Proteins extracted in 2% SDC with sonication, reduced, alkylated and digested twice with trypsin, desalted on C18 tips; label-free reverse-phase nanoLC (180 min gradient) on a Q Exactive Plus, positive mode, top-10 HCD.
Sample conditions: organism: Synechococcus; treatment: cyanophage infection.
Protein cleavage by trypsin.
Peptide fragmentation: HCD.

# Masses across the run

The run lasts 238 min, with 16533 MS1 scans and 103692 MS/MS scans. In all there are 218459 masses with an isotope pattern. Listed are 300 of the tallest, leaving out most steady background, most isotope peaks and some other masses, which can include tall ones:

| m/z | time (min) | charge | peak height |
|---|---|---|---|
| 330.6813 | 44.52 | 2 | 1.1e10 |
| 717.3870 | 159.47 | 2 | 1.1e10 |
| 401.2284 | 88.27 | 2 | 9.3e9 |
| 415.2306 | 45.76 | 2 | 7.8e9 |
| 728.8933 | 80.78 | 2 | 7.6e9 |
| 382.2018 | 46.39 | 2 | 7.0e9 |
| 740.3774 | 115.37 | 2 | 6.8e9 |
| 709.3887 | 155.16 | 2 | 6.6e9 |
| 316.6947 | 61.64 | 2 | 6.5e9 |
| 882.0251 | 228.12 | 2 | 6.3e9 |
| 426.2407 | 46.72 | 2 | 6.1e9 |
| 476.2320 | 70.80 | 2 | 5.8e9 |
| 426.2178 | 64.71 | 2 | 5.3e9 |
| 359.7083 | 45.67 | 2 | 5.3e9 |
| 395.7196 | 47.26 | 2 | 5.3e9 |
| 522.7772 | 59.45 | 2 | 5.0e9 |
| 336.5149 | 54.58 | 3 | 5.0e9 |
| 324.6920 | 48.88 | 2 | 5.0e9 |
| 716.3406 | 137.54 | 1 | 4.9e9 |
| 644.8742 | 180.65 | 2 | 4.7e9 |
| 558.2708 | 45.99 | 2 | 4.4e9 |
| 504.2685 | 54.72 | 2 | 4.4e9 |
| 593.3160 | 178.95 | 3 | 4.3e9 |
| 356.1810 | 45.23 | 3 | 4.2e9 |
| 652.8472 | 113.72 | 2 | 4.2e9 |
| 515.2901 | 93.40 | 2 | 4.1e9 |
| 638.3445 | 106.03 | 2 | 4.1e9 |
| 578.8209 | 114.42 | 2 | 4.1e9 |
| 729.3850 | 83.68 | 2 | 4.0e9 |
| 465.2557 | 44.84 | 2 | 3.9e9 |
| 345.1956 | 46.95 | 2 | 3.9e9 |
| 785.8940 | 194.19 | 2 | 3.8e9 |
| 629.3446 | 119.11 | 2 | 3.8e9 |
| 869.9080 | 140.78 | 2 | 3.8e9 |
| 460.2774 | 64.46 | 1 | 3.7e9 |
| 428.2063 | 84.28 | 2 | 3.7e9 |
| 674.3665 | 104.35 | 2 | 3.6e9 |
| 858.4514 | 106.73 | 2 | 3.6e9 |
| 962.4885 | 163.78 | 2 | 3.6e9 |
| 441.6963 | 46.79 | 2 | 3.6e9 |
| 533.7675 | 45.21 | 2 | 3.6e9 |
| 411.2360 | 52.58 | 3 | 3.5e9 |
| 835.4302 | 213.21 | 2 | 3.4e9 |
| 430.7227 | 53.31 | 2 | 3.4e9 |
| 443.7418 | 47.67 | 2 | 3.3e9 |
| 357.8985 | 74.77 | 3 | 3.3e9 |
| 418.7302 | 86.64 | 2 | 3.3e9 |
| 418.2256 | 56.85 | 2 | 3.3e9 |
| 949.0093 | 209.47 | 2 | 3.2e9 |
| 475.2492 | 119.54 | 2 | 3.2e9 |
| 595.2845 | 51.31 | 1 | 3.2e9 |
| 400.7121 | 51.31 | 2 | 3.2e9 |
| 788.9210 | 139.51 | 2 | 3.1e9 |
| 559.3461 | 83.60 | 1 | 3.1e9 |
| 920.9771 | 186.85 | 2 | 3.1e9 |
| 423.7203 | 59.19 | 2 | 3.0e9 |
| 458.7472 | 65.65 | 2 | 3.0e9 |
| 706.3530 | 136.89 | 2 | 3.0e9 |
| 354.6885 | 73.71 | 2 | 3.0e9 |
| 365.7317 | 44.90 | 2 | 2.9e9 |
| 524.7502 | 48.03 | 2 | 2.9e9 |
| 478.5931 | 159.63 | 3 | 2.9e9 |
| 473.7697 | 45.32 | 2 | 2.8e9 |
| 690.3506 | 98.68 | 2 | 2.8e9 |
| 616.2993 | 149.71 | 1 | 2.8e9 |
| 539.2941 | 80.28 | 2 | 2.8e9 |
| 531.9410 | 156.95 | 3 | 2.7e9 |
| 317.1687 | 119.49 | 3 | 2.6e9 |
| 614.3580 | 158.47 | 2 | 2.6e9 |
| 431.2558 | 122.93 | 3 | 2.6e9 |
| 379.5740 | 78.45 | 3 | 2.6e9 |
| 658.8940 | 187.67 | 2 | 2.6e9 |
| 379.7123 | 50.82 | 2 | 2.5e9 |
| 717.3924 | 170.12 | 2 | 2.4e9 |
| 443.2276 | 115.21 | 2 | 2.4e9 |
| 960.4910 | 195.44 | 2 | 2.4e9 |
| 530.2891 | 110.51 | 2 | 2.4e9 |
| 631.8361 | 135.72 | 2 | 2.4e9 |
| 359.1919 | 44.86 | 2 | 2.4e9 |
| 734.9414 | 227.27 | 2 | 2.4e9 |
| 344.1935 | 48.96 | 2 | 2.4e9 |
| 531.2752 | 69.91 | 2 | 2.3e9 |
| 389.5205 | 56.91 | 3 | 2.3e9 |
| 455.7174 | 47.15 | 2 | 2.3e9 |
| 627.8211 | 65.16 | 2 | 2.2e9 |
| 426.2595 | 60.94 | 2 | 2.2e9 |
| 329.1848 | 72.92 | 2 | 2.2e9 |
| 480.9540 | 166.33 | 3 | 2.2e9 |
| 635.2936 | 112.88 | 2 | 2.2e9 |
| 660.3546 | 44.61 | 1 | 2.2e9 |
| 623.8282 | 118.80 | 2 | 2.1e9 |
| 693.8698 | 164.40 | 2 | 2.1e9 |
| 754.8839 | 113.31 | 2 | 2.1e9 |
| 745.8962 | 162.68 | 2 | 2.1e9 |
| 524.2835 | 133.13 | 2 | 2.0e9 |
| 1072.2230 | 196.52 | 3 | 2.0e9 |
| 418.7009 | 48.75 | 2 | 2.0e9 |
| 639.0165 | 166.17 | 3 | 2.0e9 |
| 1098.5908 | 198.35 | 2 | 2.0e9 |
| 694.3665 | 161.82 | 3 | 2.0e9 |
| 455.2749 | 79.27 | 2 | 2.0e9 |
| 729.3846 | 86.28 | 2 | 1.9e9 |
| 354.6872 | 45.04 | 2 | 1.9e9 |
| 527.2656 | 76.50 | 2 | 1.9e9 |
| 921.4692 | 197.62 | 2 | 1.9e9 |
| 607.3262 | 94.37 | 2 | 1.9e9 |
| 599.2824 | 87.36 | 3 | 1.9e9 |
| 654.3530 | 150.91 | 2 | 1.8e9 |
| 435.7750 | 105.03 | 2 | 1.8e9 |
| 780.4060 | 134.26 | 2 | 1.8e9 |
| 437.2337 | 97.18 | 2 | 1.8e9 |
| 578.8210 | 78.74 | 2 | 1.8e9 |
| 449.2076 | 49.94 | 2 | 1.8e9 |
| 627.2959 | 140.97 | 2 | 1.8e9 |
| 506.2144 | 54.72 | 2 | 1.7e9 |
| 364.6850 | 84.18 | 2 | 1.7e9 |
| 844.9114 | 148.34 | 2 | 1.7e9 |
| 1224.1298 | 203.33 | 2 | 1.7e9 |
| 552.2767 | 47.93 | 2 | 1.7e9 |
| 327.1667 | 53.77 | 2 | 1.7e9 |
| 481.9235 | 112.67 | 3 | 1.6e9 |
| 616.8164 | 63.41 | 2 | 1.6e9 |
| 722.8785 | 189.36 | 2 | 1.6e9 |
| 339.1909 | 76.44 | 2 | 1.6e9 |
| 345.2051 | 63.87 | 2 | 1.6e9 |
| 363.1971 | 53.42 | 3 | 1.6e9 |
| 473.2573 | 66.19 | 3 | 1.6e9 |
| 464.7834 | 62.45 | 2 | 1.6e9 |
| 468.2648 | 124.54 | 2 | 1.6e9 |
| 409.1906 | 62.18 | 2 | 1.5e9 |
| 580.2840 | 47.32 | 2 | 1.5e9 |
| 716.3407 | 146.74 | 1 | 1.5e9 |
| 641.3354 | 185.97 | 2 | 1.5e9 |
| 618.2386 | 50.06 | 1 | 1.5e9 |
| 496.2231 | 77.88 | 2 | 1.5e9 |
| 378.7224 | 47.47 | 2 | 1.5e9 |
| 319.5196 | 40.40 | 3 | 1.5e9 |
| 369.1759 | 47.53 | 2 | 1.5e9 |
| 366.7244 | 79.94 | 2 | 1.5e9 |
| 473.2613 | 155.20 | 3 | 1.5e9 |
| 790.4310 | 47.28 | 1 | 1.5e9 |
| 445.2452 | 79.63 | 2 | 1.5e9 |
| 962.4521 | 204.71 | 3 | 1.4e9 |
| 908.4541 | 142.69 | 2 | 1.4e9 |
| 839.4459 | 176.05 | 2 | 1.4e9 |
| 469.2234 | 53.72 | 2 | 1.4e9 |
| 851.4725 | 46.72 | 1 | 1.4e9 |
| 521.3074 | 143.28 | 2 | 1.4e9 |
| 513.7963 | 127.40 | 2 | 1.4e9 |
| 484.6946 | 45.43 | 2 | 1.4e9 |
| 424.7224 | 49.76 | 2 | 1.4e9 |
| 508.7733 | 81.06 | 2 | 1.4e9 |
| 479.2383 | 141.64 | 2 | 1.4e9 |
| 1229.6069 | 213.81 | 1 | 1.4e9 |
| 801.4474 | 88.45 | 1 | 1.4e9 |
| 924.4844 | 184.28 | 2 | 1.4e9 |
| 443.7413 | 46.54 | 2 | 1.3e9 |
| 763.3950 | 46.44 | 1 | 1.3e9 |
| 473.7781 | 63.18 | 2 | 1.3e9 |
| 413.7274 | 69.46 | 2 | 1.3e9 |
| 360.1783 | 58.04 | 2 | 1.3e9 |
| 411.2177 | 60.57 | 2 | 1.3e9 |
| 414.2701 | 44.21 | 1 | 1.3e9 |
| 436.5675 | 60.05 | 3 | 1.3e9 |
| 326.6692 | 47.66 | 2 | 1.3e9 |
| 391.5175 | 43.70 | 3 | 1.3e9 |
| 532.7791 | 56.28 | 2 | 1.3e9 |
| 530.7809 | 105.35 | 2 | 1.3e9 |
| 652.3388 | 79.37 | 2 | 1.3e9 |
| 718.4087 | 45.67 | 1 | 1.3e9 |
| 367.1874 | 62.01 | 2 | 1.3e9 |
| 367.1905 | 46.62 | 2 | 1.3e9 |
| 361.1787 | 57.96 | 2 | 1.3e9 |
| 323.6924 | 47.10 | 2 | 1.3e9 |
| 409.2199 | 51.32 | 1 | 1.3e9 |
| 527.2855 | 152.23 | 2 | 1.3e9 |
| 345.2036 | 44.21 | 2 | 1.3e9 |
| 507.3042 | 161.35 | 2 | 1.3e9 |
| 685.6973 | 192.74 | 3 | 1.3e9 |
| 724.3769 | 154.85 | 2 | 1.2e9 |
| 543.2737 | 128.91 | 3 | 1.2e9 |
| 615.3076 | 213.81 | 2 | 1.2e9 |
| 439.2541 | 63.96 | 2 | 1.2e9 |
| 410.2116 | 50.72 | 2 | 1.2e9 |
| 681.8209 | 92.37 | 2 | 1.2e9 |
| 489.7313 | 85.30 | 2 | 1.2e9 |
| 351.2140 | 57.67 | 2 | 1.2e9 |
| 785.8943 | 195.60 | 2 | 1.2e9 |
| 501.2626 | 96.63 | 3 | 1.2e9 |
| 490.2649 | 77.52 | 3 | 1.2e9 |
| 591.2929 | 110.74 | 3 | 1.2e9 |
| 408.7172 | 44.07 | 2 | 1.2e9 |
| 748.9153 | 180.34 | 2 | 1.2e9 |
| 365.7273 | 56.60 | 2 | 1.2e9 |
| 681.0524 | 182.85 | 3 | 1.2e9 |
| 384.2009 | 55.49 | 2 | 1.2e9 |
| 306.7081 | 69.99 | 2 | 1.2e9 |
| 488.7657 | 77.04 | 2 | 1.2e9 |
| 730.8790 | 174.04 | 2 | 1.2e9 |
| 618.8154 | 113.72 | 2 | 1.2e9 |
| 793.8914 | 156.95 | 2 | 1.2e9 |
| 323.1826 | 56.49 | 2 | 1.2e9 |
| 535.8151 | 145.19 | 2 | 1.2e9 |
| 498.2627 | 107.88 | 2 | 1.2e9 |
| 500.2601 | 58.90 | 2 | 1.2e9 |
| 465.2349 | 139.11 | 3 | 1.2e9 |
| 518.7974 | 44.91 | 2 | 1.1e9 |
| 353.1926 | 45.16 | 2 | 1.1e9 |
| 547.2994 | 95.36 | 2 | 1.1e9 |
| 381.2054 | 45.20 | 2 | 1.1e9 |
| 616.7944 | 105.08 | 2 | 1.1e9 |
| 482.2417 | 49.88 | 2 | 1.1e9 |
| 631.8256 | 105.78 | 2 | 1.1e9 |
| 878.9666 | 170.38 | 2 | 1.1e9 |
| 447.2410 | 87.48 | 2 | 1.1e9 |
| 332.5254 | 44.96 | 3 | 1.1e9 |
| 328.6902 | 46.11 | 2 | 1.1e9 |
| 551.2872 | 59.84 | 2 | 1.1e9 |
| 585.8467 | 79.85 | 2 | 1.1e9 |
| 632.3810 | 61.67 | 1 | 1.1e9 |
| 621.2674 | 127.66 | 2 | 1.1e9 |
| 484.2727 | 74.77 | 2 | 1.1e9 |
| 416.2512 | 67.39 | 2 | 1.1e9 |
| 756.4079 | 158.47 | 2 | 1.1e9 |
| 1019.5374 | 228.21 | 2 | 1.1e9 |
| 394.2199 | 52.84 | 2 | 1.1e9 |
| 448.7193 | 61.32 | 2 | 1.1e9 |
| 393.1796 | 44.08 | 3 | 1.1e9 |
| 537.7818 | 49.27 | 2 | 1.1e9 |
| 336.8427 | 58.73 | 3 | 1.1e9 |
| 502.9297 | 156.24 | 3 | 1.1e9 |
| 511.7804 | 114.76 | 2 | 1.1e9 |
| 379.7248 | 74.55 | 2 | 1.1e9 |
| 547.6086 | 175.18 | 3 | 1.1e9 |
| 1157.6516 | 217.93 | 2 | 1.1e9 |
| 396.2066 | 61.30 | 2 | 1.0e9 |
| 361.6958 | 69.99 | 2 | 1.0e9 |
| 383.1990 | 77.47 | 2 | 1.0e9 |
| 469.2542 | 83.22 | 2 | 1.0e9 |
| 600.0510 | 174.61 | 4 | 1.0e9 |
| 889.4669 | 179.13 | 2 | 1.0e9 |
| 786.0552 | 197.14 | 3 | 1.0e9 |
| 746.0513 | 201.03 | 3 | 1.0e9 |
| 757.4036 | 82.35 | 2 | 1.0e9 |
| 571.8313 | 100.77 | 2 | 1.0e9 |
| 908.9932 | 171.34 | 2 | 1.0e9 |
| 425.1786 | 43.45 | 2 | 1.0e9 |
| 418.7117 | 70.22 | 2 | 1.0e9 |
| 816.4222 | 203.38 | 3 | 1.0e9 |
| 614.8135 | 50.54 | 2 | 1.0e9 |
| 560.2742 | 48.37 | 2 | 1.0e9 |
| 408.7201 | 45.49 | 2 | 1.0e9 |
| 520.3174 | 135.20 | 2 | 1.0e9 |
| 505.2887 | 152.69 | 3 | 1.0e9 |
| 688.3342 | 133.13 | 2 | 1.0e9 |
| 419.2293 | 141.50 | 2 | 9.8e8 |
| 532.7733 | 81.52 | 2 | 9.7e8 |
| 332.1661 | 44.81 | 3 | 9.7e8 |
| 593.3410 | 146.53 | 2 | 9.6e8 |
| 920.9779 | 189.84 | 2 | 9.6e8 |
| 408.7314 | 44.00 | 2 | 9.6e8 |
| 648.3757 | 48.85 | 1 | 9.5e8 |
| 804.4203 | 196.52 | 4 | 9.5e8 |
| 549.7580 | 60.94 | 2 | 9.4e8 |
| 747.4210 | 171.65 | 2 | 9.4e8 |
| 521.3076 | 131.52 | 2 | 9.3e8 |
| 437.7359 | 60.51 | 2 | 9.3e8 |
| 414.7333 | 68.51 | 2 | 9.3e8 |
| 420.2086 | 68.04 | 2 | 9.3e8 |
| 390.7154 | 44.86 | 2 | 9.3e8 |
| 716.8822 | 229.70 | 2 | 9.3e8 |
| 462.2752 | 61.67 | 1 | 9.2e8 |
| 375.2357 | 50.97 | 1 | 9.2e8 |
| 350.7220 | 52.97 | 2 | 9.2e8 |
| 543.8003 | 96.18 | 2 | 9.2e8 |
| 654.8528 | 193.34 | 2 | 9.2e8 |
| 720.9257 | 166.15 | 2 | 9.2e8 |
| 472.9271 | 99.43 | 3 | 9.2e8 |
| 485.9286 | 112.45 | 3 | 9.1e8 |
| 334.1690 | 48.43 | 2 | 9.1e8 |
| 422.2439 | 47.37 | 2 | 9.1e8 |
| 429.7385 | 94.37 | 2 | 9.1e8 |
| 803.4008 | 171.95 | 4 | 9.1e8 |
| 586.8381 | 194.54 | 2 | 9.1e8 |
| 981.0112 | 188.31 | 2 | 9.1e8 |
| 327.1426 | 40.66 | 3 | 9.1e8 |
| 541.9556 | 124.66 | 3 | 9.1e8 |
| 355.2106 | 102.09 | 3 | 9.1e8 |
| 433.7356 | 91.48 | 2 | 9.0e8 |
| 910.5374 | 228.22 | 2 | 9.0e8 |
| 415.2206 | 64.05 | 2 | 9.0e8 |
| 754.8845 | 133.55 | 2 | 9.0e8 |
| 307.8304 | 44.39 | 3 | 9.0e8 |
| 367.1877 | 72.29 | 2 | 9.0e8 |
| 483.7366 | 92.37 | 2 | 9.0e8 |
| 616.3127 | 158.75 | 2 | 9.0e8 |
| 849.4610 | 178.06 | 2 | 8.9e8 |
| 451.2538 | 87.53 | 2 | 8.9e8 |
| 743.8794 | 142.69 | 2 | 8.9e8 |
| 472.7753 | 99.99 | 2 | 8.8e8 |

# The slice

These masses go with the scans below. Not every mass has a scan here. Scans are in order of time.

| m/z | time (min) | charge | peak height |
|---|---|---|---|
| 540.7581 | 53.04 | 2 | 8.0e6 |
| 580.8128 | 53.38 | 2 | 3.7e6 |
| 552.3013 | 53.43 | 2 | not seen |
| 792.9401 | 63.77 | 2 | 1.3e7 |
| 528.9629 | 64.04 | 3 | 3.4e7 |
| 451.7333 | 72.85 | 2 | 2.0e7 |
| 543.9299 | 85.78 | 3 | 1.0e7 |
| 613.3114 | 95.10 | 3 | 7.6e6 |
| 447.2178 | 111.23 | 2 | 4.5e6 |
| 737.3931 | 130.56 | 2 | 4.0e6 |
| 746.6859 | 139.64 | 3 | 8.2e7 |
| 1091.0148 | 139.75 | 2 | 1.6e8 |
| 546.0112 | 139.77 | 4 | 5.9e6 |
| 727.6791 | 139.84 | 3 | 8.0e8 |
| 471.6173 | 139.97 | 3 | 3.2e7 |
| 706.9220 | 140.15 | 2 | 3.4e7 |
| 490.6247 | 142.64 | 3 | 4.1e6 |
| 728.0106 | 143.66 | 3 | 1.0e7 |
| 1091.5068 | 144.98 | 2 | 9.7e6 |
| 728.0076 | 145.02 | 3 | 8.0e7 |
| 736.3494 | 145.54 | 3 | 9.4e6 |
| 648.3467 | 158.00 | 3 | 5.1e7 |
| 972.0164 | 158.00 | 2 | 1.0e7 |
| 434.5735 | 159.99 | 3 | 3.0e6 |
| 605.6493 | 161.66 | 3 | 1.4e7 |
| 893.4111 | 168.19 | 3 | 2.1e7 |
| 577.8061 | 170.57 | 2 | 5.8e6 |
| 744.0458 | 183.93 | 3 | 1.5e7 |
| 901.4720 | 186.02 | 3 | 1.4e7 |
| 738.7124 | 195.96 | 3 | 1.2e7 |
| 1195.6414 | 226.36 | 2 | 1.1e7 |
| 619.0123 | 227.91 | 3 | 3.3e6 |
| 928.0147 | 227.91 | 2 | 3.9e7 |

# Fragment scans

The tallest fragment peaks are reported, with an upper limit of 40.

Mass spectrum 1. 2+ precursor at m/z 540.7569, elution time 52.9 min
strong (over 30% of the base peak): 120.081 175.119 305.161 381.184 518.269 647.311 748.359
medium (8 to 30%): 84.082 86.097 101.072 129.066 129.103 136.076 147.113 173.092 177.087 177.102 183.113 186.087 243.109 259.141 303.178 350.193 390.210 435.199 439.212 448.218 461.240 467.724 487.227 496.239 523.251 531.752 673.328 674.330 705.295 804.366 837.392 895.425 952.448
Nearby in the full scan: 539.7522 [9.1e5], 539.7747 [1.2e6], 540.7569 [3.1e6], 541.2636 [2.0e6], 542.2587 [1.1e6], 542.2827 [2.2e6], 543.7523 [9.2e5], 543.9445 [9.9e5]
What it could be: {"AGGFTEQSQR": "almost certain, 99%"}
Marked peaks: 175.119 -> y(1), 303.178 -> y(2), 390.210 -> y(3), 518.269 -> y(4), 647.311 -> y(5), 748.359 -> y(6), 895.425 -> y(7), 448.218 -> y(7)++, 952.448 -> y(8), 129.066 -> b(2), 186.087 -> b(3), 439.212 -> y(7)-H2O++, 467.724 -> y(8)-H2O++, 496.239 -> y(9)-H2O++, 101.072 -> a(2), 531.752 -> precursor-H2O++, 120.081 -> immonium F

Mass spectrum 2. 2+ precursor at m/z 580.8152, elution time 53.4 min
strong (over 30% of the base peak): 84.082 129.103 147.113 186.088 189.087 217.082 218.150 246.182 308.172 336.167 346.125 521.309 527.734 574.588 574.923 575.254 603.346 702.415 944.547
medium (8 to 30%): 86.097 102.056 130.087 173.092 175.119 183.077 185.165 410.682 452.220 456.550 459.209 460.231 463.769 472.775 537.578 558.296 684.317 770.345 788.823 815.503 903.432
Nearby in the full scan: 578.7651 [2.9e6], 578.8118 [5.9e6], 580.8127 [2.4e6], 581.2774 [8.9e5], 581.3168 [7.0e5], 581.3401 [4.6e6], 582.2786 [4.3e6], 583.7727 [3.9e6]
What it could be: {"SEELVK(cam)AEAK": "about even, 60%", "SEELVKAE(cam)AK": "less likely, 15%"}
Marked peaks (top candidate): 147.113 -> y(1), 218.150 -> y(2), 603.346 -> y(5), 702.415 -> y(6), 815.503 -> y(7), 944.547 -> y(8), 472.775 -> y(8)++, 217.082 -> b(2), 346.125 -> b(3), 459.209 -> b(4), 129.103 -> y(1)-H2O, 130.087 -> y(1)-NH3, 463.769 -> y(8)-H2O++, 189.087 -> a(2), 84.082 -> immonium K-NH3, 86.097 -> immonium L/I, 102.056 -> immonium E

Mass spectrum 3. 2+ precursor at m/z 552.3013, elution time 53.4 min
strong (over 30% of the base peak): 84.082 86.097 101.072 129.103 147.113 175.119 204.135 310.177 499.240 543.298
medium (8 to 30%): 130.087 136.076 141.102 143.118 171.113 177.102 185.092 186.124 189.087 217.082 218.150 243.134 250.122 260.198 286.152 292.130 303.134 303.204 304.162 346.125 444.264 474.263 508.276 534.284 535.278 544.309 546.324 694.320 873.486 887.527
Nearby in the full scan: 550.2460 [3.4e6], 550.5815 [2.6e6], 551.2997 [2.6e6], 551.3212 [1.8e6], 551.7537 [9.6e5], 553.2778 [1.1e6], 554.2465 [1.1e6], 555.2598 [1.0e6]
What it could be: {"SEELVKAEAK": "almost certain, 99%"}
Marked peaks: 147.113 -> y(1), 218.150 -> y(2), 546.324 -> y(5), 887.527 -> y(8), 444.264 -> y(8)++, 217.082 -> b(2), 346.125 -> b(3), 129.103 -> y(1)-H2O, 130.087 -> y(1)-NH3, 189.087 -> a(2), 543.298 -> precursor-H2O++, 84.082 -> immonium K-NH3, 86.097 -> immonium L/I

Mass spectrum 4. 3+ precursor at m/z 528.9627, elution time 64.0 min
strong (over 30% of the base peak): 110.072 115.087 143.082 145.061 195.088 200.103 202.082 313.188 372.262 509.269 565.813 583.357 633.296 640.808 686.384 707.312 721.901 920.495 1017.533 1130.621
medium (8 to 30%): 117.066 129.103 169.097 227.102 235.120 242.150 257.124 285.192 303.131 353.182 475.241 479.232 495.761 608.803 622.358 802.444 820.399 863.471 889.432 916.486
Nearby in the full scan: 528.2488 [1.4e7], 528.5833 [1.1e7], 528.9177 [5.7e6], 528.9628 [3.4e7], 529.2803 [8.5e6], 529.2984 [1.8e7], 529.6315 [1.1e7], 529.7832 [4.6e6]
What it could be: {"AAAGALITNTNSQPKK": "almost certain, 99%"}
Marked peaks: 372.262 -> y(3), 802.444 -> y(7), 916.486 -> y(8), 1017.533 -> y(9), 509.269 -> y(9)++, 1130.621 -> y(10), 565.813 -> y(10)++, 622.358 -> y(11)++, 686.384 -> y(13)++, 721.901 -> y(14)++, 143.082 -> b(2), 129.103 -> y(1)-H2O, 242.150 -> y(4)-NH3++, 115.087 -> a(2), 200.103 -> internal AAG, 202.082 -> internal NS, 303.131 -> internal TNS, 313.188 -> internal AGAL

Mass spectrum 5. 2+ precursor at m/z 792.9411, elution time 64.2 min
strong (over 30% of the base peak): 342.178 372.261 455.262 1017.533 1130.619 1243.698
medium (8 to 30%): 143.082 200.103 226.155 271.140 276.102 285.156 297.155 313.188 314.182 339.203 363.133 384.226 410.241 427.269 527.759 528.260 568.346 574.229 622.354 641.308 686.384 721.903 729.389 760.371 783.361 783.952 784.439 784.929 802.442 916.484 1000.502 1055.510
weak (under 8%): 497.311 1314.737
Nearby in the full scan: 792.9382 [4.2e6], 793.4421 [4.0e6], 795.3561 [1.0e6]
Same neutral mass as scan 4, in a different charge state and at about the same time. Shared peaks include that scan's y(3), y(7), y(8), y(9), y(10), y(11)++, y(13)++ and y(14)++.
What it could be: {"AAAGALITNTNSQPKK": "almost certain, 99%"}
Marked peaks: 372.261 -> y(3), 802.442 -> y(7), 916.484 -> y(8), 1017.533 -> y(9), 1130.619 -> y(10), 1243.698 -> y(11), 622.354 -> y(11)++, 1314.737 -> y(12), 686.384 -> y(13)++, 721.903 -> y(14)++, 143.082 -> b(2), 271.140 -> b(4), 342.178 -> b(5), 455.262 -> b(6), 568.346 -> b(7), 1000.502 -> y(9)-NH3, 314.182 -> a(5), 427.269 -> a(6), 200.103 -> internal AAG, 226.155 -> internal PK, 313.188 -> internal AGAL

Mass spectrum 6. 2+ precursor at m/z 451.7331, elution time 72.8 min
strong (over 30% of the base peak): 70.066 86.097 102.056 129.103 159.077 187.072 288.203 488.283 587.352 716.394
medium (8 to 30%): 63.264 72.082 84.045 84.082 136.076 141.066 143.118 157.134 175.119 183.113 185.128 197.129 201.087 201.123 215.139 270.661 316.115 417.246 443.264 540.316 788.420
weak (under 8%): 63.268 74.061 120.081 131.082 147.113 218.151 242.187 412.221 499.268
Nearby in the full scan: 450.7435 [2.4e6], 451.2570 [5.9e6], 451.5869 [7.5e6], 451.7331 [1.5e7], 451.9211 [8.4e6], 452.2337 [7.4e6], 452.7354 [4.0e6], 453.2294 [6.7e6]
What it could be: {"GEEVAELR": "almost certain, 99%"}
Marked peaks: 175.119 -> y(1), 288.203 -> y(2), 417.246 -> y(3), 488.283 -> y(4), 587.352 -> y(5), 716.394 -> y(6), 187.072 -> b(2), 316.115 -> b(3), 159.077 -> a(2), 201.087 -> internal AE, 72.082 -> immonium V, 84.045 -> immonium E-H2O, 86.097 -> immonium L/I, 102.056 -> immonium E

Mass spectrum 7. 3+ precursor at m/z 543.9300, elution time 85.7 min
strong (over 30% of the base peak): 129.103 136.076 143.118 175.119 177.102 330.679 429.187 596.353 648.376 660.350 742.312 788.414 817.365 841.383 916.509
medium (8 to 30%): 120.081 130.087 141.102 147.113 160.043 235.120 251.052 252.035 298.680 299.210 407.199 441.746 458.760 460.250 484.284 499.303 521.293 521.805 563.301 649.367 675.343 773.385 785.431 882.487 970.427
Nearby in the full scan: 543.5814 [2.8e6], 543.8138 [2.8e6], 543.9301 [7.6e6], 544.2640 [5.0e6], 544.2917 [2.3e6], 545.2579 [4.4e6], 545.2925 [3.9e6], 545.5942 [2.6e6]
What it could be: {"YQHPSEVEPGM(ox)LAR": "highly likely, 90%"}
Marked peaks: 175.119 -> y(1), 563.301 -> y(5), 660.350 -> y(6), 330.679 -> y(6)++, 429.187 -> b(3), 742.312 -> b(6), 841.383 -> b(7), 970.427 -> b(8), 499.303 -> y(5)-CH4SO, 596.353 -> y(6)-CH4SO, 298.680 -> y(6)-CH4SO++, 136.076 -> immonium Y

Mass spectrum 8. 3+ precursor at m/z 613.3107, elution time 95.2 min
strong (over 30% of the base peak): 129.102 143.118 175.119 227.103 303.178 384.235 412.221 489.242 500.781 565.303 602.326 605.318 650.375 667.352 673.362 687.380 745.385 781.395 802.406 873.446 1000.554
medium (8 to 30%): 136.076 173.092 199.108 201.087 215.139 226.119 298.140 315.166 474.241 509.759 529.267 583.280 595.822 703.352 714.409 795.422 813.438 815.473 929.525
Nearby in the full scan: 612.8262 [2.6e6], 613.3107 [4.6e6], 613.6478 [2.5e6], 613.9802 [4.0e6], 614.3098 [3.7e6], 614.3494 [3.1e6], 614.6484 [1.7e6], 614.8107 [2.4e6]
What it could be: {"RLNPGENPSAEALADQR": "almost certain, 99%"}
Marked peaks: 175.119 -> y(1), 303.178 -> y(2), 489.242 -> y(4), 602.326 -> y(5), 673.362 -> y(6), 802.406 -> y(7), 873.446 -> y(8), 529.267 -> y(10)++, 384.235 -> b(3), 667.352 -> b(6), 781.395 -> b(7), 583.280 -> b(11)++, 474.241 -> b(9)-H2O++, 509.759 -> b(10)-H2O++, 173.092 -> internal AE-CO, 201.087 -> internal AE

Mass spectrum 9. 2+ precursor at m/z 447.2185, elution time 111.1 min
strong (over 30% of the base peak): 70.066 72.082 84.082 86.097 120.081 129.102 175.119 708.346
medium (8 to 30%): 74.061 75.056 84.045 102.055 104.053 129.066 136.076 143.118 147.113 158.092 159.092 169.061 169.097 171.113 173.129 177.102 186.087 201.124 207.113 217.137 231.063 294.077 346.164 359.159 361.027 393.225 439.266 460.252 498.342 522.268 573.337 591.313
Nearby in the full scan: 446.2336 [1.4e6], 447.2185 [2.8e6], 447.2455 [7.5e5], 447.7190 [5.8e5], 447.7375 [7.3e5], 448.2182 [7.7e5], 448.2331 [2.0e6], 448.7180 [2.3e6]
What it could be: {"GQWEAFR": "highly likely, 85%"}
Marked peaks: 175.119 -> y(1), 393.225 -> y(3), 522.268 -> y(4), 708.346 -> y(5), 186.087 -> b(2), 346.164 -> y(5)-NH3++, 169.061 -> b(2)-NH3, 158.092 -> a(2), 84.045 -> immonium E-H2O, 102.055 -> immonium E, 120.081 -> immonium F, 159.092 -> immonium W

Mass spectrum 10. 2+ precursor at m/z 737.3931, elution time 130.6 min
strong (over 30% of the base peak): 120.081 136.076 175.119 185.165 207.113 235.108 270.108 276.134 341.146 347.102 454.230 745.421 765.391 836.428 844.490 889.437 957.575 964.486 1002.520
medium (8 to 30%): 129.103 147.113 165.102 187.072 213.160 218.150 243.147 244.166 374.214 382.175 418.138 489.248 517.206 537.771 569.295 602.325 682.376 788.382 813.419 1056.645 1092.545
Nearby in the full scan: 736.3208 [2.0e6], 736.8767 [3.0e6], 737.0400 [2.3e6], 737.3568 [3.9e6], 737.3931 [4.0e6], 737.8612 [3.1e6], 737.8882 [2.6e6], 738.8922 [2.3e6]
What it could be: {"AC(cam)DAVIVSTPTLAR": "highly likely, 90%"}
Marked peaks: 175.119 -> y(1), 745.421 -> y(7), 844.490 -> y(8), 957.575 -> y(9), 1056.645 -> y(10), 347.102 -> b(3), 418.138 -> b(4), 517.206 -> b(5)

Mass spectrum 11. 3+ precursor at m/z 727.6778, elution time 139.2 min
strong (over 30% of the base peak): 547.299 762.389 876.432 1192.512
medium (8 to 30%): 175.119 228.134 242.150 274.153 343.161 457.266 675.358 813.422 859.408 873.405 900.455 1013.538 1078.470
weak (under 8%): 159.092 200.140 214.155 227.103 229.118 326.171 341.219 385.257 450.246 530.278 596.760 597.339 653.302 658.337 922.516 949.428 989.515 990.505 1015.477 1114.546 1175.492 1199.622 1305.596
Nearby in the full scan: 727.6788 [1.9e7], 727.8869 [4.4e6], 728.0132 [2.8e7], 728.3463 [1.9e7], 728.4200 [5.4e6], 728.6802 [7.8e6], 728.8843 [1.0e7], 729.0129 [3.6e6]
What it could be: {"GGLDFTKDDENINSQPFQR": "almost certain, 99%"}
Marked peaks: 175.119 -> y(1), 450.246 -> y(3), 547.299 -> y(4), 274.153 -> y(4)++, 675.358 -> y(5), 762.389 -> y(6), 876.432 -> y(7), 989.515 -> y(8), 228.134 -> b(3), 343.161 -> b(4), 949.428 -> b(9), 1078.470 -> b(10), 1192.512 -> b(11), 596.760 -> b(11)++, 1305.596 -> b(12), 653.302 -> b(12)++, 530.278 -> y(4)-NH3, 658.337 -> y(5)-NH3, 859.408 -> y(7)-NH3, 1175.492 -> b(11)-NH3, 200.140 -> a(3), 229.118 -> internal LD

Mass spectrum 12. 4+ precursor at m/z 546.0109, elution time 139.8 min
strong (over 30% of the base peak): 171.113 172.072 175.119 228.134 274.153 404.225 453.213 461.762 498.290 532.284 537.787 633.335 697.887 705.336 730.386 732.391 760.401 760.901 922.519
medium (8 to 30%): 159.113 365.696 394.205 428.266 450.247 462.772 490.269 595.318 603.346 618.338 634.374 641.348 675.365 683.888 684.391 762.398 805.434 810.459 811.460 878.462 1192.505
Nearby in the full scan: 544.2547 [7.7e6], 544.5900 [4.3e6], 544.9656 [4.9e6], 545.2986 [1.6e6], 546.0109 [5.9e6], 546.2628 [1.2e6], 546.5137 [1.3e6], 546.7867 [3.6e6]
The same neutral mass as scan 11, in a different charge state. Recurring here: scan 11's b(3), b(11), y(1), y(3), y(4)++, y(5) and y(6).
What it could be: {"GGLDFTKDDENINSQPFQR": "highly likely, 90%"}
Marked peaks: 175.119 -> y(1), 450.247 -> y(3), 274.153 -> y(4)++, 675.365 -> y(5), 762.398 -> y(6), 228.134 -> b(3), 1192.505 -> b(11)

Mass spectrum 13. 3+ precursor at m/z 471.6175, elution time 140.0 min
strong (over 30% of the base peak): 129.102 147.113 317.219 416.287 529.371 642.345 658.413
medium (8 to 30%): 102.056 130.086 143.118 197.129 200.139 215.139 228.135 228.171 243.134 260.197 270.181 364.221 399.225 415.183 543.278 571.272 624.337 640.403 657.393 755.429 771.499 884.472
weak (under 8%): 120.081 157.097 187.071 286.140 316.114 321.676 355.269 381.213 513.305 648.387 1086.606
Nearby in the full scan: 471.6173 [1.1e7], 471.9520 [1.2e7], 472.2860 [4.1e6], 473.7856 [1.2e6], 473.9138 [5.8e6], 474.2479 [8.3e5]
What it could be: {"VKVGEEIEIVGIK": "almost certain, 99%"}
Marked peaks: 147.113 -> y(1), 260.197 -> y(2), 317.219 -> y(3), 416.287 -> y(4), 529.371 -> y(5), 658.413 -> y(6), 771.499 -> y(7), 1086.606 -> y(10), 657.393 -> y(12)++, 228.171 -> b(2), 513.305 -> b(5), 642.345 -> b(6), 321.676 -> b(6)++, 755.429 -> b(7), 884.472 -> b(8), 129.102 -> y(1)-H2O, 130.086 -> y(1)-NH3, 640.403 -> y(6)-H2O, 648.387 -> y(12)-H2O++, 624.337 -> b(6)-H2O, 157.097 -> internal VG, 187.071 -> internal GE, 215.139 -> internal EI-CO, 243.134 -> internal EI, 270.181 -> internal IVG, 286.140 -> internal VGE, 316.114 -> internal GEE, 399.225 -> internal EIVG, 415.183 -> internal VGEE, 102.056 -> immonium E

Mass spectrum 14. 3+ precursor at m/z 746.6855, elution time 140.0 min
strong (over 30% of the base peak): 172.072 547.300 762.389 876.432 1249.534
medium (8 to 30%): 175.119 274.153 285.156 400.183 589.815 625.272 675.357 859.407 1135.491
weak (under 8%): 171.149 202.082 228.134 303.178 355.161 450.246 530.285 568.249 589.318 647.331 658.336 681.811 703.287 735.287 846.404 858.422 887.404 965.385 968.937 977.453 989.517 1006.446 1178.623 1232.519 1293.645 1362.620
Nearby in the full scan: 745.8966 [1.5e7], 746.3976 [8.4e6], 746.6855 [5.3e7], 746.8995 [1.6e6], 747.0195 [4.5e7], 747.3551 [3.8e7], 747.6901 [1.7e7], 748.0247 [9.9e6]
Relative to scan 12, the neutral mass is about 57.02 Da heavier. The peaks in common include that scan's y(1), y(3), y(4)++, y(5) and y(6). Moved by the same mass: that scan's b(3) to 285.156, b(11) to 1249.534.
What it could be: {"(cam)-GGLDFTKDDENINSQPFQR": "more likely than not, 70%"}
Marked peaks: 175.119 -> y(1), 303.178 -> y(2), 450.246 -> y(3), 547.300 -> y(4), 274.153 -> y(4)++, 675.357 -> y(5), 762.389 -> y(6), 876.432 -> y(7), 989.517 -> y(8), 846.404 -> y(14)++, 977.453 -> y(16)++, 172.072 -> b(2), 285.156 -> b(3), 400.183 -> b(4), 1006.446 -> b(9), 1135.491 -> b(10), 568.249 -> b(10)++, 1249.534 -> b(11), 625.272 -> b(11)++, 1362.620 -> b(12), 681.811 -> b(12)++, 658.336 -> y(5)-NH3, 858.422 -> y(7)-H2O, 859.407 -> y(7)-NH3, 968.937 -> y(16)-NH3++, 202.082 -> internal NS, 228.134 -> internal NI

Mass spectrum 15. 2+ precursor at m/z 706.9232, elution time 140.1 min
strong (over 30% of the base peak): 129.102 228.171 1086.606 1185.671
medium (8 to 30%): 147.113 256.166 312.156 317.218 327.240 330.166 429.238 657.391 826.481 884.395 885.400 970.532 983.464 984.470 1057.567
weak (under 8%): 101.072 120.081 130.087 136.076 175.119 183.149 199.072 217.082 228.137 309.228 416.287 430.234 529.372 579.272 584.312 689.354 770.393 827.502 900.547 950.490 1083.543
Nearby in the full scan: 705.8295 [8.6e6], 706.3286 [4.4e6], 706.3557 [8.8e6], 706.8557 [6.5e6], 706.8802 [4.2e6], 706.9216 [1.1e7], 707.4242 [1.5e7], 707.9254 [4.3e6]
Same neutral mass as scan 13, at another charge and at about the same time. Recurring here: that scan's b(2), y(1), y(3), y(4), y(5), y(10) and y(12)++.
What it could be: {"VKVGEEIEIVGIK": "almost certain, 99%"}
Marked peaks: 147.113 -> y(1), 317.218 -> y(3), 416.287 -> y(4), 529.372 -> y(5), 900.547 -> y(8), 1086.606 -> y(10), 1185.671 -> y(11), 657.391 -> y(12)++, 228.171 -> b(2), 327.240 -> b(3), 129.102 -> y(1)-H2O, 130.087 -> y(1)-NH3, 309.228 -> b(3)-H2O
Probable co-eluting peptide: DTLVVGDDTFTTK/2 at m/z 706.35, with 217.082 -> b(2), 330.166 -> b(3), 429.238 -> b(4), 884.395 -> y(8), 983.464 -> y(9)

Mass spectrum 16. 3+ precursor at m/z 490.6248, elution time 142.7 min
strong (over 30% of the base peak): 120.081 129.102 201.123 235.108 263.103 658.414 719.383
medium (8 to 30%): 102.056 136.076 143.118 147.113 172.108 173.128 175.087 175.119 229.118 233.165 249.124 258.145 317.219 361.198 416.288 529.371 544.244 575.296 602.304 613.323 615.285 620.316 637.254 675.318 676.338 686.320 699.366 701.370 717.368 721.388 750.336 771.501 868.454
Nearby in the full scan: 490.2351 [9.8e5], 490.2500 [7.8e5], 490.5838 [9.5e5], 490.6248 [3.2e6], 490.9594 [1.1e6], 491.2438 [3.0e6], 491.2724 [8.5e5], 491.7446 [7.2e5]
What it could be: {"(cam)-VKVGEEIEIVGIK": "about even, 40%", "VK(cam)VGEEIEIVGIK": "less likely, 20%", "VKVGEE(cam)IEIVGIK": "less likely, 5%"}
Marked peaks (top candidate): 147.113 -> y(1), 317.219 -> y(3), 416.288 -> y(4), 529.371 -> y(5), 658.414 -> y(6), 771.501 -> y(7), 699.366 -> b(6), 129.102 -> a(1), 102.056 -> immonium E

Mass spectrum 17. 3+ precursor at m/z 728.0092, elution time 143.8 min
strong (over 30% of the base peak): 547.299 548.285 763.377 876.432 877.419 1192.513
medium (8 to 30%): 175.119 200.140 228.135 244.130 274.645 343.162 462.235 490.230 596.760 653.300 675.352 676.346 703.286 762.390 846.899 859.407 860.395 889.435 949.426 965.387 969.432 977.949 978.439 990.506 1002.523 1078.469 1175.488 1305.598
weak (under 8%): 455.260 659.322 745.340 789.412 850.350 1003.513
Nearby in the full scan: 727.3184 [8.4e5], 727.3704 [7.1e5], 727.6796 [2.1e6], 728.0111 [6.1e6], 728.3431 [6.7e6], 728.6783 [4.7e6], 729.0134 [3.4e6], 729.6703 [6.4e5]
Relative to scan 12, the neutral mass is about 0.99 Da heavier. The peaks in common include scan 12's b(3), b(11) and y(1). Shifted by that mass, divided by the ion's charge: that scan's y(4)++ to 274.645, y(5) to 676.346, y(6) to 763.377.
What it could be: {"GGLDFTKDDENINSQPFQ(deam)R": "more likely than not, 80%", "GGLDFTKDDENINSQ(deam)PFQR": "less likely, 5%", "GGLDFTKDDENIN(deam)SQPFQR": "less likely, 5%"}
Marked peaks (top candidate): 175.119 -> y(1), 548.285 -> y(4), 274.645 -> y(4)++, 676.346 -> y(5), 763.377 -> y(6), 877.419 -> y(7), 990.506 -> y(8), 846.899 -> y(14)++, 977.949 -> y(16)++, 228.135 -> b(3), 343.162 -> b(4), 490.230 -> b(5), 949.426 -> b(9), 1078.469 -> b(10), 1192.513 -> b(11), 596.760 -> b(11)++, 1305.598 -> b(12), 653.300 -> b(12)++, 659.322 -> y(5)-NH3, 859.407 -> y(7)-H2O, 860.395 -> y(7)-NH3, 969.432 -> y(16)-NH3++, 1175.488 -> b(11)-NH3, 200.140 -> a(3), 462.235 -> a(5), 244.130 -> internal KD

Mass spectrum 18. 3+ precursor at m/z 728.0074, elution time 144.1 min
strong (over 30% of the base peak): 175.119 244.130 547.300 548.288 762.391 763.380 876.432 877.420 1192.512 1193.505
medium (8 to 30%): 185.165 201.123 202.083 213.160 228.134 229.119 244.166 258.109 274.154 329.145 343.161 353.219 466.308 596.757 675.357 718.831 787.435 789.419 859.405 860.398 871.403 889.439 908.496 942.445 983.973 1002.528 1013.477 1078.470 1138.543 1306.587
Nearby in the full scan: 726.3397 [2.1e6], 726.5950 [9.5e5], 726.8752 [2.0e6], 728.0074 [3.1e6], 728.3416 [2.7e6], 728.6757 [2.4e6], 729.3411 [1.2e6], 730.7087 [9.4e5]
What it could be: {"GGLDFTKDDENIN(deam)SQPFQR": "about even, 40%", "GGLDFTKDDEN(deam)INSQPFQR": "less likely, 35%", "GGLDFTKDDENINSQPFQR selected as M+1": "less likely, 5%"}
Marked peaks (top candidate): 175.119 -> y(1), 547.300 -> y(4), 274.154 -> y(4)++, 675.357 -> y(5), 762.391 -> y(6), 877.420 -> y(7), 228.134 -> b(3), 343.161 -> b(4), 1078.470 -> b(10), 1192.512 -> b(11), 596.757 -> b(11)++, 859.405 -> y(7)-H2O, 860.398 -> y(7)-NH3, 201.123 -> internal LD-CO, 229.119 -> internal LD, 244.130 -> internal KD, 1193.505 -> b(11) isotope

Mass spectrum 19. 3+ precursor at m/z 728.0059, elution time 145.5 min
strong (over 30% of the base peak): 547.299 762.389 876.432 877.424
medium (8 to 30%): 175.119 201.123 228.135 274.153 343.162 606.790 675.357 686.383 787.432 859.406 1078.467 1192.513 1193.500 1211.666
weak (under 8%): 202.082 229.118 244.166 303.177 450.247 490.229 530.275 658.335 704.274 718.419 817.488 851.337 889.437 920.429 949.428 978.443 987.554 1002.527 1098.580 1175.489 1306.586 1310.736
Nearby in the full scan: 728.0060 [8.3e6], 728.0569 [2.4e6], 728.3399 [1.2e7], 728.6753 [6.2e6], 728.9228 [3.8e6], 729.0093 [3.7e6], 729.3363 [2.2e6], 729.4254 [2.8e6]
Against scan 12, the neutral mass is about 0.98 Da heavier. Recurring here: that scan's b(3), y(1), y(3), y(4)++, y(5) and y(6). Shifted by that mass: that scan's b(11) to 1193.500.
What it could be: {"GGLDFTKDDEN(deam)INSQPFQR": "highly likely, 95%"}
Marked peaks: 175.119 -> y(1), 303.177 -> y(2), 450.247 -> y(3), 547.299 -> y(4), 274.153 -> y(4)++, 675.357 -> y(5), 762.389 -> y(6), 876.432 -> y(7), 920.429 -> y(15)++, 228.135 -> b(3), 343.162 -> b(4), 490.229 -> b(5), 949.428 -> b(9), 1078.467 -> b(10), 1193.500 -> b(11), 1306.586 -> b(12), 530.275 -> y(4)-NH3, 658.335 -> y(5)-NH3, 859.406 -> y(7)-NH3, 1175.489 -> b(11)-H2O, 201.123 -> internal LD-CO, 202.082 -> internal NS, 229.118 -> internal LD

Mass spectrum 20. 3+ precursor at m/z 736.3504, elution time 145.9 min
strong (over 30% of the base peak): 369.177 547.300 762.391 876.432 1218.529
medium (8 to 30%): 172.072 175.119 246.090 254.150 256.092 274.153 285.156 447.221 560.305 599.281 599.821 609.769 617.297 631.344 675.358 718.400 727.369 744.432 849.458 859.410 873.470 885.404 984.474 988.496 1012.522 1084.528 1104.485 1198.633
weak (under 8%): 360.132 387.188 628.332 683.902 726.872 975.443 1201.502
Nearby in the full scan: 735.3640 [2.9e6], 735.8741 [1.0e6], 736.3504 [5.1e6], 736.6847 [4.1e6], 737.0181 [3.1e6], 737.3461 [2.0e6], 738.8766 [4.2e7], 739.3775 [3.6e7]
Against scan 12, the neutral mass is about 26.01 Da heavier. Shared peaks include scan 12's y(1), y(4)++, y(5) and y(6). Shifted by that mass: that scan's b(3) to 254.150, b(11) to 1218.529.
What it could be: {"(+26)-GGLDFTKDDENINSQPFQR": "highly likely, 85%"}
Marked peaks: 175.119 -> y(1), 547.300 -> y(4), 274.153 -> y(4)++, 675.358 -> y(5), 762.391 -> y(6), 876.432 -> y(7), 254.150 -> b(3), 369.177 -> b(4), 617.297 -> b(6), 975.443 -> b(9), 1104.485 -> b(10), 1218.529 -> b(11), 609.769 -> b(11)++, 859.410 -> y(7)-NH3, 599.281 -> b(6)-H2O, 1201.502 -> b(11)-NH3

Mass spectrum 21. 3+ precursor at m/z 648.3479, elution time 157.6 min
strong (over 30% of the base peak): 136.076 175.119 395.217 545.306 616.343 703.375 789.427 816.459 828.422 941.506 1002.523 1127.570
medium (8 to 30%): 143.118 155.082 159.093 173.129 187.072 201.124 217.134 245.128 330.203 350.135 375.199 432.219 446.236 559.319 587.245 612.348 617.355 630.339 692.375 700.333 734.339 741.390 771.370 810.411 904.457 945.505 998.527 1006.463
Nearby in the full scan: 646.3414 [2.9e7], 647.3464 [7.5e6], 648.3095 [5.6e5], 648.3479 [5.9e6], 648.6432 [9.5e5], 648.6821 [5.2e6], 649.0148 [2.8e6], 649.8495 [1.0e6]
What it could be: {"RVIGADESLGELSGLAAER": "almost certain, 99%"}
Marked peaks: 175.119 -> y(1), 375.199 -> y(3), 446.236 -> y(4), 559.319 -> y(5), 616.343 -> y(6), 703.375 -> y(7), 816.459 -> y(8), 945.505 -> y(9), 1002.523 -> y(10), 612.348 -> b(6), 741.390 -> b(7), 828.422 -> b(8), 941.506 -> b(9), 998.527 -> b(10), 1127.570 -> b(11), 810.411 -> b(8)-H2O, 173.129 -> internal SL-CO, 187.072 -> internal AD, 201.124 -> internal SL

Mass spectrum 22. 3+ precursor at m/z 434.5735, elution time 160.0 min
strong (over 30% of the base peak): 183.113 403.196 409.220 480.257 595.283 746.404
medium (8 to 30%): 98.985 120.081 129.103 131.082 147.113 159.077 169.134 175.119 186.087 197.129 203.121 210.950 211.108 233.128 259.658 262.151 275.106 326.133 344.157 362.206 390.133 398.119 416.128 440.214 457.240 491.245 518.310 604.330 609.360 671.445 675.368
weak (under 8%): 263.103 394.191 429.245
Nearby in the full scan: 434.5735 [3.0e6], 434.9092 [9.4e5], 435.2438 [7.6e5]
What it could be: {"SAANLVAALEQSK": "almost certain, 99%"}
Marked peaks: 147.113 -> y(1), 362.206 -> y(3), 491.245 -> y(4), 604.330 -> y(5), 675.368 -> y(6), 746.404 -> y(7), 159.077 -> b(2), 344.157 -> b(4), 457.240 -> b(5), 129.103 -> y(1)-H2O, 440.214 -> b(5)-NH3, 131.082 -> a(2), 429.245 -> a(5)

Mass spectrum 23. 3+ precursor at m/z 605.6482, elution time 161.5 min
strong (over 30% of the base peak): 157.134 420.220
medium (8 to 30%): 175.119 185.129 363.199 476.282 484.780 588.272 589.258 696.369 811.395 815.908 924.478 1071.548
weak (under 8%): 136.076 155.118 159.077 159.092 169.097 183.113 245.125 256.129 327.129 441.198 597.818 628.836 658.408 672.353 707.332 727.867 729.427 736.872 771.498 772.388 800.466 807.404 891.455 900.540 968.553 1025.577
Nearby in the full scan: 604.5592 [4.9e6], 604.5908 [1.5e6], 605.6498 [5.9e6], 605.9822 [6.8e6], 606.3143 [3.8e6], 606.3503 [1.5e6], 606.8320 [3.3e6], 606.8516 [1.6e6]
What it could be: {"ALSAESK(cam)FIDGYLSTR": "highly likely, 90%"}
Marked peaks: 175.119 -> y(1), 363.199 -> y(3), 476.282 -> y(4), 696.369 -> y(6), 811.395 -> y(7), 924.478 -> y(8), 1071.548 -> y(9), 628.836 -> y(10)++, 672.353 -> y(11)++, 736.872 -> y(12)++, 772.388 -> y(13)++, 815.908 -> y(14)++, 185.129 -> b(2), 891.455 -> b(8), 727.867 -> y(12)-H2O++, 157.134 -> a(2), 159.077 -> internal SA, 136.076 -> immonium Y

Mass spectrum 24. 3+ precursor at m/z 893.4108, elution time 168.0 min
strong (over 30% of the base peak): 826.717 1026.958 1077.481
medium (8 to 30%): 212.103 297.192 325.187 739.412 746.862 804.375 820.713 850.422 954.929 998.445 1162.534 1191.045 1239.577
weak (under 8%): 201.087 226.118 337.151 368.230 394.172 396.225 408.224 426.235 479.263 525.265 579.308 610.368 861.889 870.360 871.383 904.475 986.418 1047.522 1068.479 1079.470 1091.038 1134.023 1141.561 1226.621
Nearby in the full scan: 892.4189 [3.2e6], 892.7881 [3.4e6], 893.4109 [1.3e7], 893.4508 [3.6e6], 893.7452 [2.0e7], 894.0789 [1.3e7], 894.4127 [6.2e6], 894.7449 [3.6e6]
What it could be: {"EAPGGLTGSWDDGYDRFDEPQPLR": "almost certain, 99%"}
Marked peaks: 610.368 -> y(5), 739.412 -> y(6), 579.308 -> y(9)++, 746.862 -> y(12)++, 804.375 -> y(13)++, 861.889 -> y(14)++, 954.929 -> y(15)++, 998.445 -> y(16)++, 1026.958 -> y(17)++, 1077.481 -> y(18)++, 1134.023 -> y(19)++, 1162.534 -> y(20)++, 1191.045 -> y(21)++, 1239.577 -> y(22)++, 826.717 -> y(22)+++, 201.087 -> b(2), 525.265 -> b(6), 368.230 -> y(3)-NH3, 1068.479 -> y(18)-H2O++, 337.151 -> b(4)-H2O, 394.172 -> b(5)-H2O, 212.103 -> internal PGG, 226.118 -> internal PQ, 325.187 -> internal PGGL, 426.235 -> internal PGGLT

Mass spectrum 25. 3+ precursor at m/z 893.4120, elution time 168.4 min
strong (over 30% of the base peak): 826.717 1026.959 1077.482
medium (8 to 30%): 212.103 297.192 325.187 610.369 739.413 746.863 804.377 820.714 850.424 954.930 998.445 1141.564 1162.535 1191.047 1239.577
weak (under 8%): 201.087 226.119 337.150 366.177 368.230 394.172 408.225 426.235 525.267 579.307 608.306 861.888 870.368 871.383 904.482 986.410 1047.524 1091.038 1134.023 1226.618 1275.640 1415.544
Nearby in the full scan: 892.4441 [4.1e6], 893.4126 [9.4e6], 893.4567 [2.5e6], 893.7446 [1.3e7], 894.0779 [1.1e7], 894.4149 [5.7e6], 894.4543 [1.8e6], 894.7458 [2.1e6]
Same precursor as scan 24 and at about the same time. Recurring here: scan 24's y(16)++, y(17)++, y(18)++, y(19)++, y(20)++, y(21)++, y(22)++ and y(22)+++.
What it could be: {"EAPGGLTGSWDDGYDRFDEPQPLR": "almost certain, 99%"}
Marked peaks: 610.369 -> y(5), 739.413 -> y(6), 579.307 -> y(9)++, 746.863 -> y(12)++, 804.377 -> y(13)++, 861.888 -> y(14)++, 954.930 -> y(15)++, 998.445 -> y(16)++, 1026.959 -> y(17)++, 1077.482 -> y(18)++, 1134.023 -> y(19)++, 1162.535 -> y(20)++, 1191.047 -> y(21)++, 1239.577 -> y(22)++, 826.717 -> y(22)+++, 201.087 -> b(2), 525.267 -> b(6), 368.230 -> y(3)-NH3, 337.150 -> b(4)-H2O, 394.172 -> b(5)-H2O, 608.306 -> b(7)-H2O, 212.103 -> internal PGG, 226.119 -> internal PQ, 325.187 -> internal PGGL, 426.235 -> internal PGGLT

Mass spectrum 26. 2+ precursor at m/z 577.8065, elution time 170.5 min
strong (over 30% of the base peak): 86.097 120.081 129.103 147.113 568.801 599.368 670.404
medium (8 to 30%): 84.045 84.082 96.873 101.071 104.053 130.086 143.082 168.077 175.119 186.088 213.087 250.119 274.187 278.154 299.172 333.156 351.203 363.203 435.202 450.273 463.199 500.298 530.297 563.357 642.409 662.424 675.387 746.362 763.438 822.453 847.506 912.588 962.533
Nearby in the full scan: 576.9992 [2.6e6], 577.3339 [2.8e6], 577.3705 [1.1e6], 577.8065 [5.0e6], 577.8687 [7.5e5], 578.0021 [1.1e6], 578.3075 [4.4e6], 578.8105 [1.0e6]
What it could be: {"QGFFVGQLMK": "almost certain, 99%"}
Marked peaks: 147.113 -> y(1), 278.154 -> y(2), 675.387 -> y(6), 822.453 -> y(7), 186.088 -> b(2), 333.156 -> b(3), 129.103 -> y(1)-H2O, 130.086 -> y(1)-NH3, 168.077 -> b(2)-H2O, 463.199 -> b(4)-NH3, 746.362 -> b(7)-H2O, 101.071 -> a(1), 568.801 -> precursor-H2O++, 299.172 -> internal GQL, 84.045 -> immonium Q-NH3, 84.082 -> immonium K-NH3, 86.097 -> immonium L/I, 104.053 -> immonium M, 120.081 -> immonium F

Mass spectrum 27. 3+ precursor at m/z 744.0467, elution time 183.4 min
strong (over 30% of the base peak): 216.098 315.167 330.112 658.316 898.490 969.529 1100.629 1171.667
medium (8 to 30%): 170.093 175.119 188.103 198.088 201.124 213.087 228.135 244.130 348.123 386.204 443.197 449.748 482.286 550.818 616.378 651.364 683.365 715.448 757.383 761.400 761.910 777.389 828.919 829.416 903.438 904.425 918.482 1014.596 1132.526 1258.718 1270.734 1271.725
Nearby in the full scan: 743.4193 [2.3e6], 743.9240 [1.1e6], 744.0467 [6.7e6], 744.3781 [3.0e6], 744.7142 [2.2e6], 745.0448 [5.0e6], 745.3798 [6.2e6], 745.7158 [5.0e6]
What it could be: {"EAM(ox)LLAEASESIAPYGVIGHR": "highly likely, 90%"}
Marked peaks: 175.119 -> y(1), 482.286 -> y(4), 898.490 -> y(8), 449.748 -> y(8)++, 969.529 -> y(9), 828.919 -> y(16)++, 348.123 -> b(3), 330.112 -> b(3)-H2O, 443.197 -> b(4)-H2O, 829.416 -> y(16)++ isotope

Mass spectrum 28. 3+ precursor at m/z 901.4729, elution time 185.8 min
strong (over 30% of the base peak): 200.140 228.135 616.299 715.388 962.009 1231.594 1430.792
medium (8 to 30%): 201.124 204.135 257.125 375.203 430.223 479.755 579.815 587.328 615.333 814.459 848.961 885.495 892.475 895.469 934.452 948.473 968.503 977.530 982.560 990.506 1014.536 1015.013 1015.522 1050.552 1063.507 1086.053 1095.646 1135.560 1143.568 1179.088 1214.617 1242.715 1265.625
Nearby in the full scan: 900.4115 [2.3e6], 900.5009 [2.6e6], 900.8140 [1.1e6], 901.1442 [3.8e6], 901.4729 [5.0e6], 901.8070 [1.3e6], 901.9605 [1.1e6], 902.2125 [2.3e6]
What it could be: {"DLGKPLGSTLLFVQ(deam)PADGSTEVNSVR selected as M+1": "more likely than not, 70%", "DLGKPLGSTLLFVQPADGSTEVNSVR selected as M+2": "less likely, 20%"}
Marked peaks (top candidate): 948.473 -> y(9), 1063.507 -> y(10), 1231.594 -> y(12), 616.299 -> y(12)++, 982.560 -> b(10), 1095.646 -> b(11), 1242.715 -> b(12), 1214.617 -> b(24)++, 201.124 -> a(2), 895.469 -> precursor-NH3+++

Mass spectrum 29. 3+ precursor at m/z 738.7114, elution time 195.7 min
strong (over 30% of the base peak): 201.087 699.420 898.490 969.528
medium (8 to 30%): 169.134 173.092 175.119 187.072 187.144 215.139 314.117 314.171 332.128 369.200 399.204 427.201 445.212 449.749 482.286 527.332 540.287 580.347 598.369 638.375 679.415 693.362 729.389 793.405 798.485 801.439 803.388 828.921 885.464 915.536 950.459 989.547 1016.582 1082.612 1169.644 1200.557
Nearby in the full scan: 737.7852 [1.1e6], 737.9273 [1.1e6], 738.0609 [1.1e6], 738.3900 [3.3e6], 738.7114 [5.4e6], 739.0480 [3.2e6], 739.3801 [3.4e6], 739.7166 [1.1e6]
Compared with scan 27, this peptide measures about 16.01 Da lighter. Recurring here: scan 27's y(1), y(4), y(8), y(8)++, y(9) and y(16)++.
What it could be: {"EAMLLAEASESIAPYGVIGHR": "almost certain, 99%"}
Marked peaks: 175.119 -> y(1), 369.200 -> y(3), 482.286 -> y(4), 638.375 -> y(6), 801.439 -> y(7), 898.490 -> y(8), 449.749 -> y(8)++, 969.528 -> y(9), 1082.612 -> y(10), 1169.644 -> y(11), 693.362 -> y(13)++, 793.405 -> y(15)++, 828.921 -> y(16)++, 885.464 -> y(17)++, 201.087 -> b(2), 332.128 -> b(3), 445.212 -> b(4), 314.117 -> b(3)-H2O, 427.201 -> b(4)-H2O, 540.287 -> b(5)-H2O, 173.092 -> a(2), 314.171 -> internal LAE

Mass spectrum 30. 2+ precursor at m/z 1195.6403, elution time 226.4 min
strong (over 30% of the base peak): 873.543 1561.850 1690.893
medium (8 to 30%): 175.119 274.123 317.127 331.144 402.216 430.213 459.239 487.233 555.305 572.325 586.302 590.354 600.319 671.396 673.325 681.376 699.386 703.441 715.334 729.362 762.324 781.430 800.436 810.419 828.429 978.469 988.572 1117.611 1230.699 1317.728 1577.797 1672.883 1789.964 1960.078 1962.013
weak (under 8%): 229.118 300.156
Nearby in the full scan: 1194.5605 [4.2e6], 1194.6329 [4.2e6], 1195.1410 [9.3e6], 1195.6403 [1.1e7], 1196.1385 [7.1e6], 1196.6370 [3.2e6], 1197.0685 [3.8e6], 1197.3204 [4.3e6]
What it could be: {"LC(cam)GVGLVEPFSIEN(deam)GLLTQTLK selected as M+1": "highly likely, 90%"}
Marked peaks: 590.354 -> y(5), 703.441 -> y(6), 873.543 -> y(8), 988.572 -> y(9), 1117.611 -> y(10), 1230.699 -> y(11), 1317.728 -> y(12), 1561.850 -> y(14), 781.430 -> y(14)++, 1690.893 -> y(15), 1789.964 -> y(16), 1960.078 -> y(18), 274.123 -> b(2), 331.144 -> b(3), 430.213 -> b(4), 487.233 -> b(5), 600.319 -> b(6), 699.386 -> b(7), 828.429 -> b(8), 1672.883 -> y(15)-H2O, 681.376 -> b(7)-H2O, 810.419 -> b(8)-H2O, 402.216 -> a(4), 459.239 -> a(5), 572.325 -> a(6), 671.396 -> a(7), 800.436 -> a(8), 229.118 -> internal VE, 317.127 -> internal C(cam)GV

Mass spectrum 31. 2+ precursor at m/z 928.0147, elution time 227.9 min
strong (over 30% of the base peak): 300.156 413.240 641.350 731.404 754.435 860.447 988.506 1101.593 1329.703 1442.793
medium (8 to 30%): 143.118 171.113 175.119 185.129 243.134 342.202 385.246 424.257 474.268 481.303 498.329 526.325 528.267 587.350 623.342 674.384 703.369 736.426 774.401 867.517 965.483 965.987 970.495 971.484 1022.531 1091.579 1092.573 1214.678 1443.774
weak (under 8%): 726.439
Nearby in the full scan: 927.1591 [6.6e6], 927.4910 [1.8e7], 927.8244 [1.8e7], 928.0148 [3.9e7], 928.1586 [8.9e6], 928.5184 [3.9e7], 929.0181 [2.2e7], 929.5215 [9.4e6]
What it could be: {"GLELLDLIQEGSLGLER": "almost certain, 99%"}
Marked peaks: 175.119 -> y(1), 474.268 -> y(4), 587.350 -> y(5), 674.384 -> y(6), 731.404 -> y(7), 860.447 -> y(8), 988.506 -> y(9), 1101.593 -> y(10), 1214.678 -> y(11), 1329.703 -> y(12), 1442.793 -> y(13), 171.113 -> b(2), 300.156 -> b(3), 413.240 -> b(4), 526.325 -> b(5), 641.350 -> b(6), 754.435 -> b(7), 867.517 -> b(8), 970.495 -> y(9)-H2O, 971.484 -> y(9)-NH3, 623.342 -> b(6)-H2O, 736.426 -> b(7)-H2O, 143.118 -> a(2), 385.246 -> a(4), 498.329 -> a(5), 726.439 -> a(7), 243.134 -> internal LE, 342.202 -> internal LLD

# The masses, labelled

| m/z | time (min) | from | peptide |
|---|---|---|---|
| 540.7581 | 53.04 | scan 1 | AGGFTEQSQR |
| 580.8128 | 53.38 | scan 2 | SEELVK(cam)AEAK (uncertain) |
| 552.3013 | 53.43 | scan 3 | SEELVKAEAK |
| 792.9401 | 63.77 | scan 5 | AAAGALITNTNSQPKK |
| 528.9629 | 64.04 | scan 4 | AAAGALITNTNSQPKK |
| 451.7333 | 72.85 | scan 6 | GEEVAELR |
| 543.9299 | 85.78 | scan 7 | YQHPSEVEPGM(ox)LAR |
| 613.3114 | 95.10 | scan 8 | RLNPGENPSAEALADQR |
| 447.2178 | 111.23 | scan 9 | GQWEAFR |
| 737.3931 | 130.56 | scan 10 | AC(cam)DAVIVSTPTLAR |
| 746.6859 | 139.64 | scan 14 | (cam)-GGLDFTKDDENINSQPFQR (uncertain) |
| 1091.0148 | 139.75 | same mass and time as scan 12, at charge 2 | GGLDFTKDDENINSQPFQR |
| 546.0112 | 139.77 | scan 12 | GGLDFTKDDENINSQPFQR |
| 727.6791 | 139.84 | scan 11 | GGLDFTKDDENINSQPFQR |
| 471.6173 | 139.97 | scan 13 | VKVGEEIEIVGIK |
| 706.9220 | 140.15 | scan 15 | VKVGEEIEIVGIK |
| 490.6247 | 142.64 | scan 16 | (cam)-VKVGEEIEIVGIK (only a guess) |
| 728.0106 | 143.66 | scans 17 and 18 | GGLDFTKDDENINSQPFQ(deam)R (site uncertain) |
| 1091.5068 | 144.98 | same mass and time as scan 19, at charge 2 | GGLDFTKDDEN(deam)INSQPFQR |
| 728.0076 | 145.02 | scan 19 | GGLDFTKDDEN(deam)INSQPFQR |
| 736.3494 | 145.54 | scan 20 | (+26)-GGLDFTKDDENINSQPFQR |
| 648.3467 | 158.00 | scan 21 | RVIGADESLGELSGLAAER |
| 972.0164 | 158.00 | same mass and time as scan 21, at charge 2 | RVIGADESLGELSGLAAER |
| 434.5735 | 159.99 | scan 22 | SAANLVAALEQSK |
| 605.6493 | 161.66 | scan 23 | ALSAESK(cam)FIDGYLSTR |
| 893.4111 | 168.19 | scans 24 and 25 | EAPGGLTGSWDDGYDRFDEPQPLR |
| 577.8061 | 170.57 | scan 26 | QGFFVGQLMK |
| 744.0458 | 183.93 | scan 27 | EAM(ox)LLAEASESIAPYGVIGHR |
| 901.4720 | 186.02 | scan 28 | DLGKPLGSTLLFVQ(deam)PADGSTEVNSVR selected as M+1 (uncertain) |
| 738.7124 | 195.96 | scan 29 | EAMLLAEASESIAPYGVIGHR |
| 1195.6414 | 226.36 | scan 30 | LC(cam)GVGLVEPFSIEN(deam)GLLTQTLK selected as M+1 |
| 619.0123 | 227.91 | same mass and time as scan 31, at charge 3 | GLELLDLIQEGSLGLER |
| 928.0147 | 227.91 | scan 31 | GLELLDLIQEGSLGLER |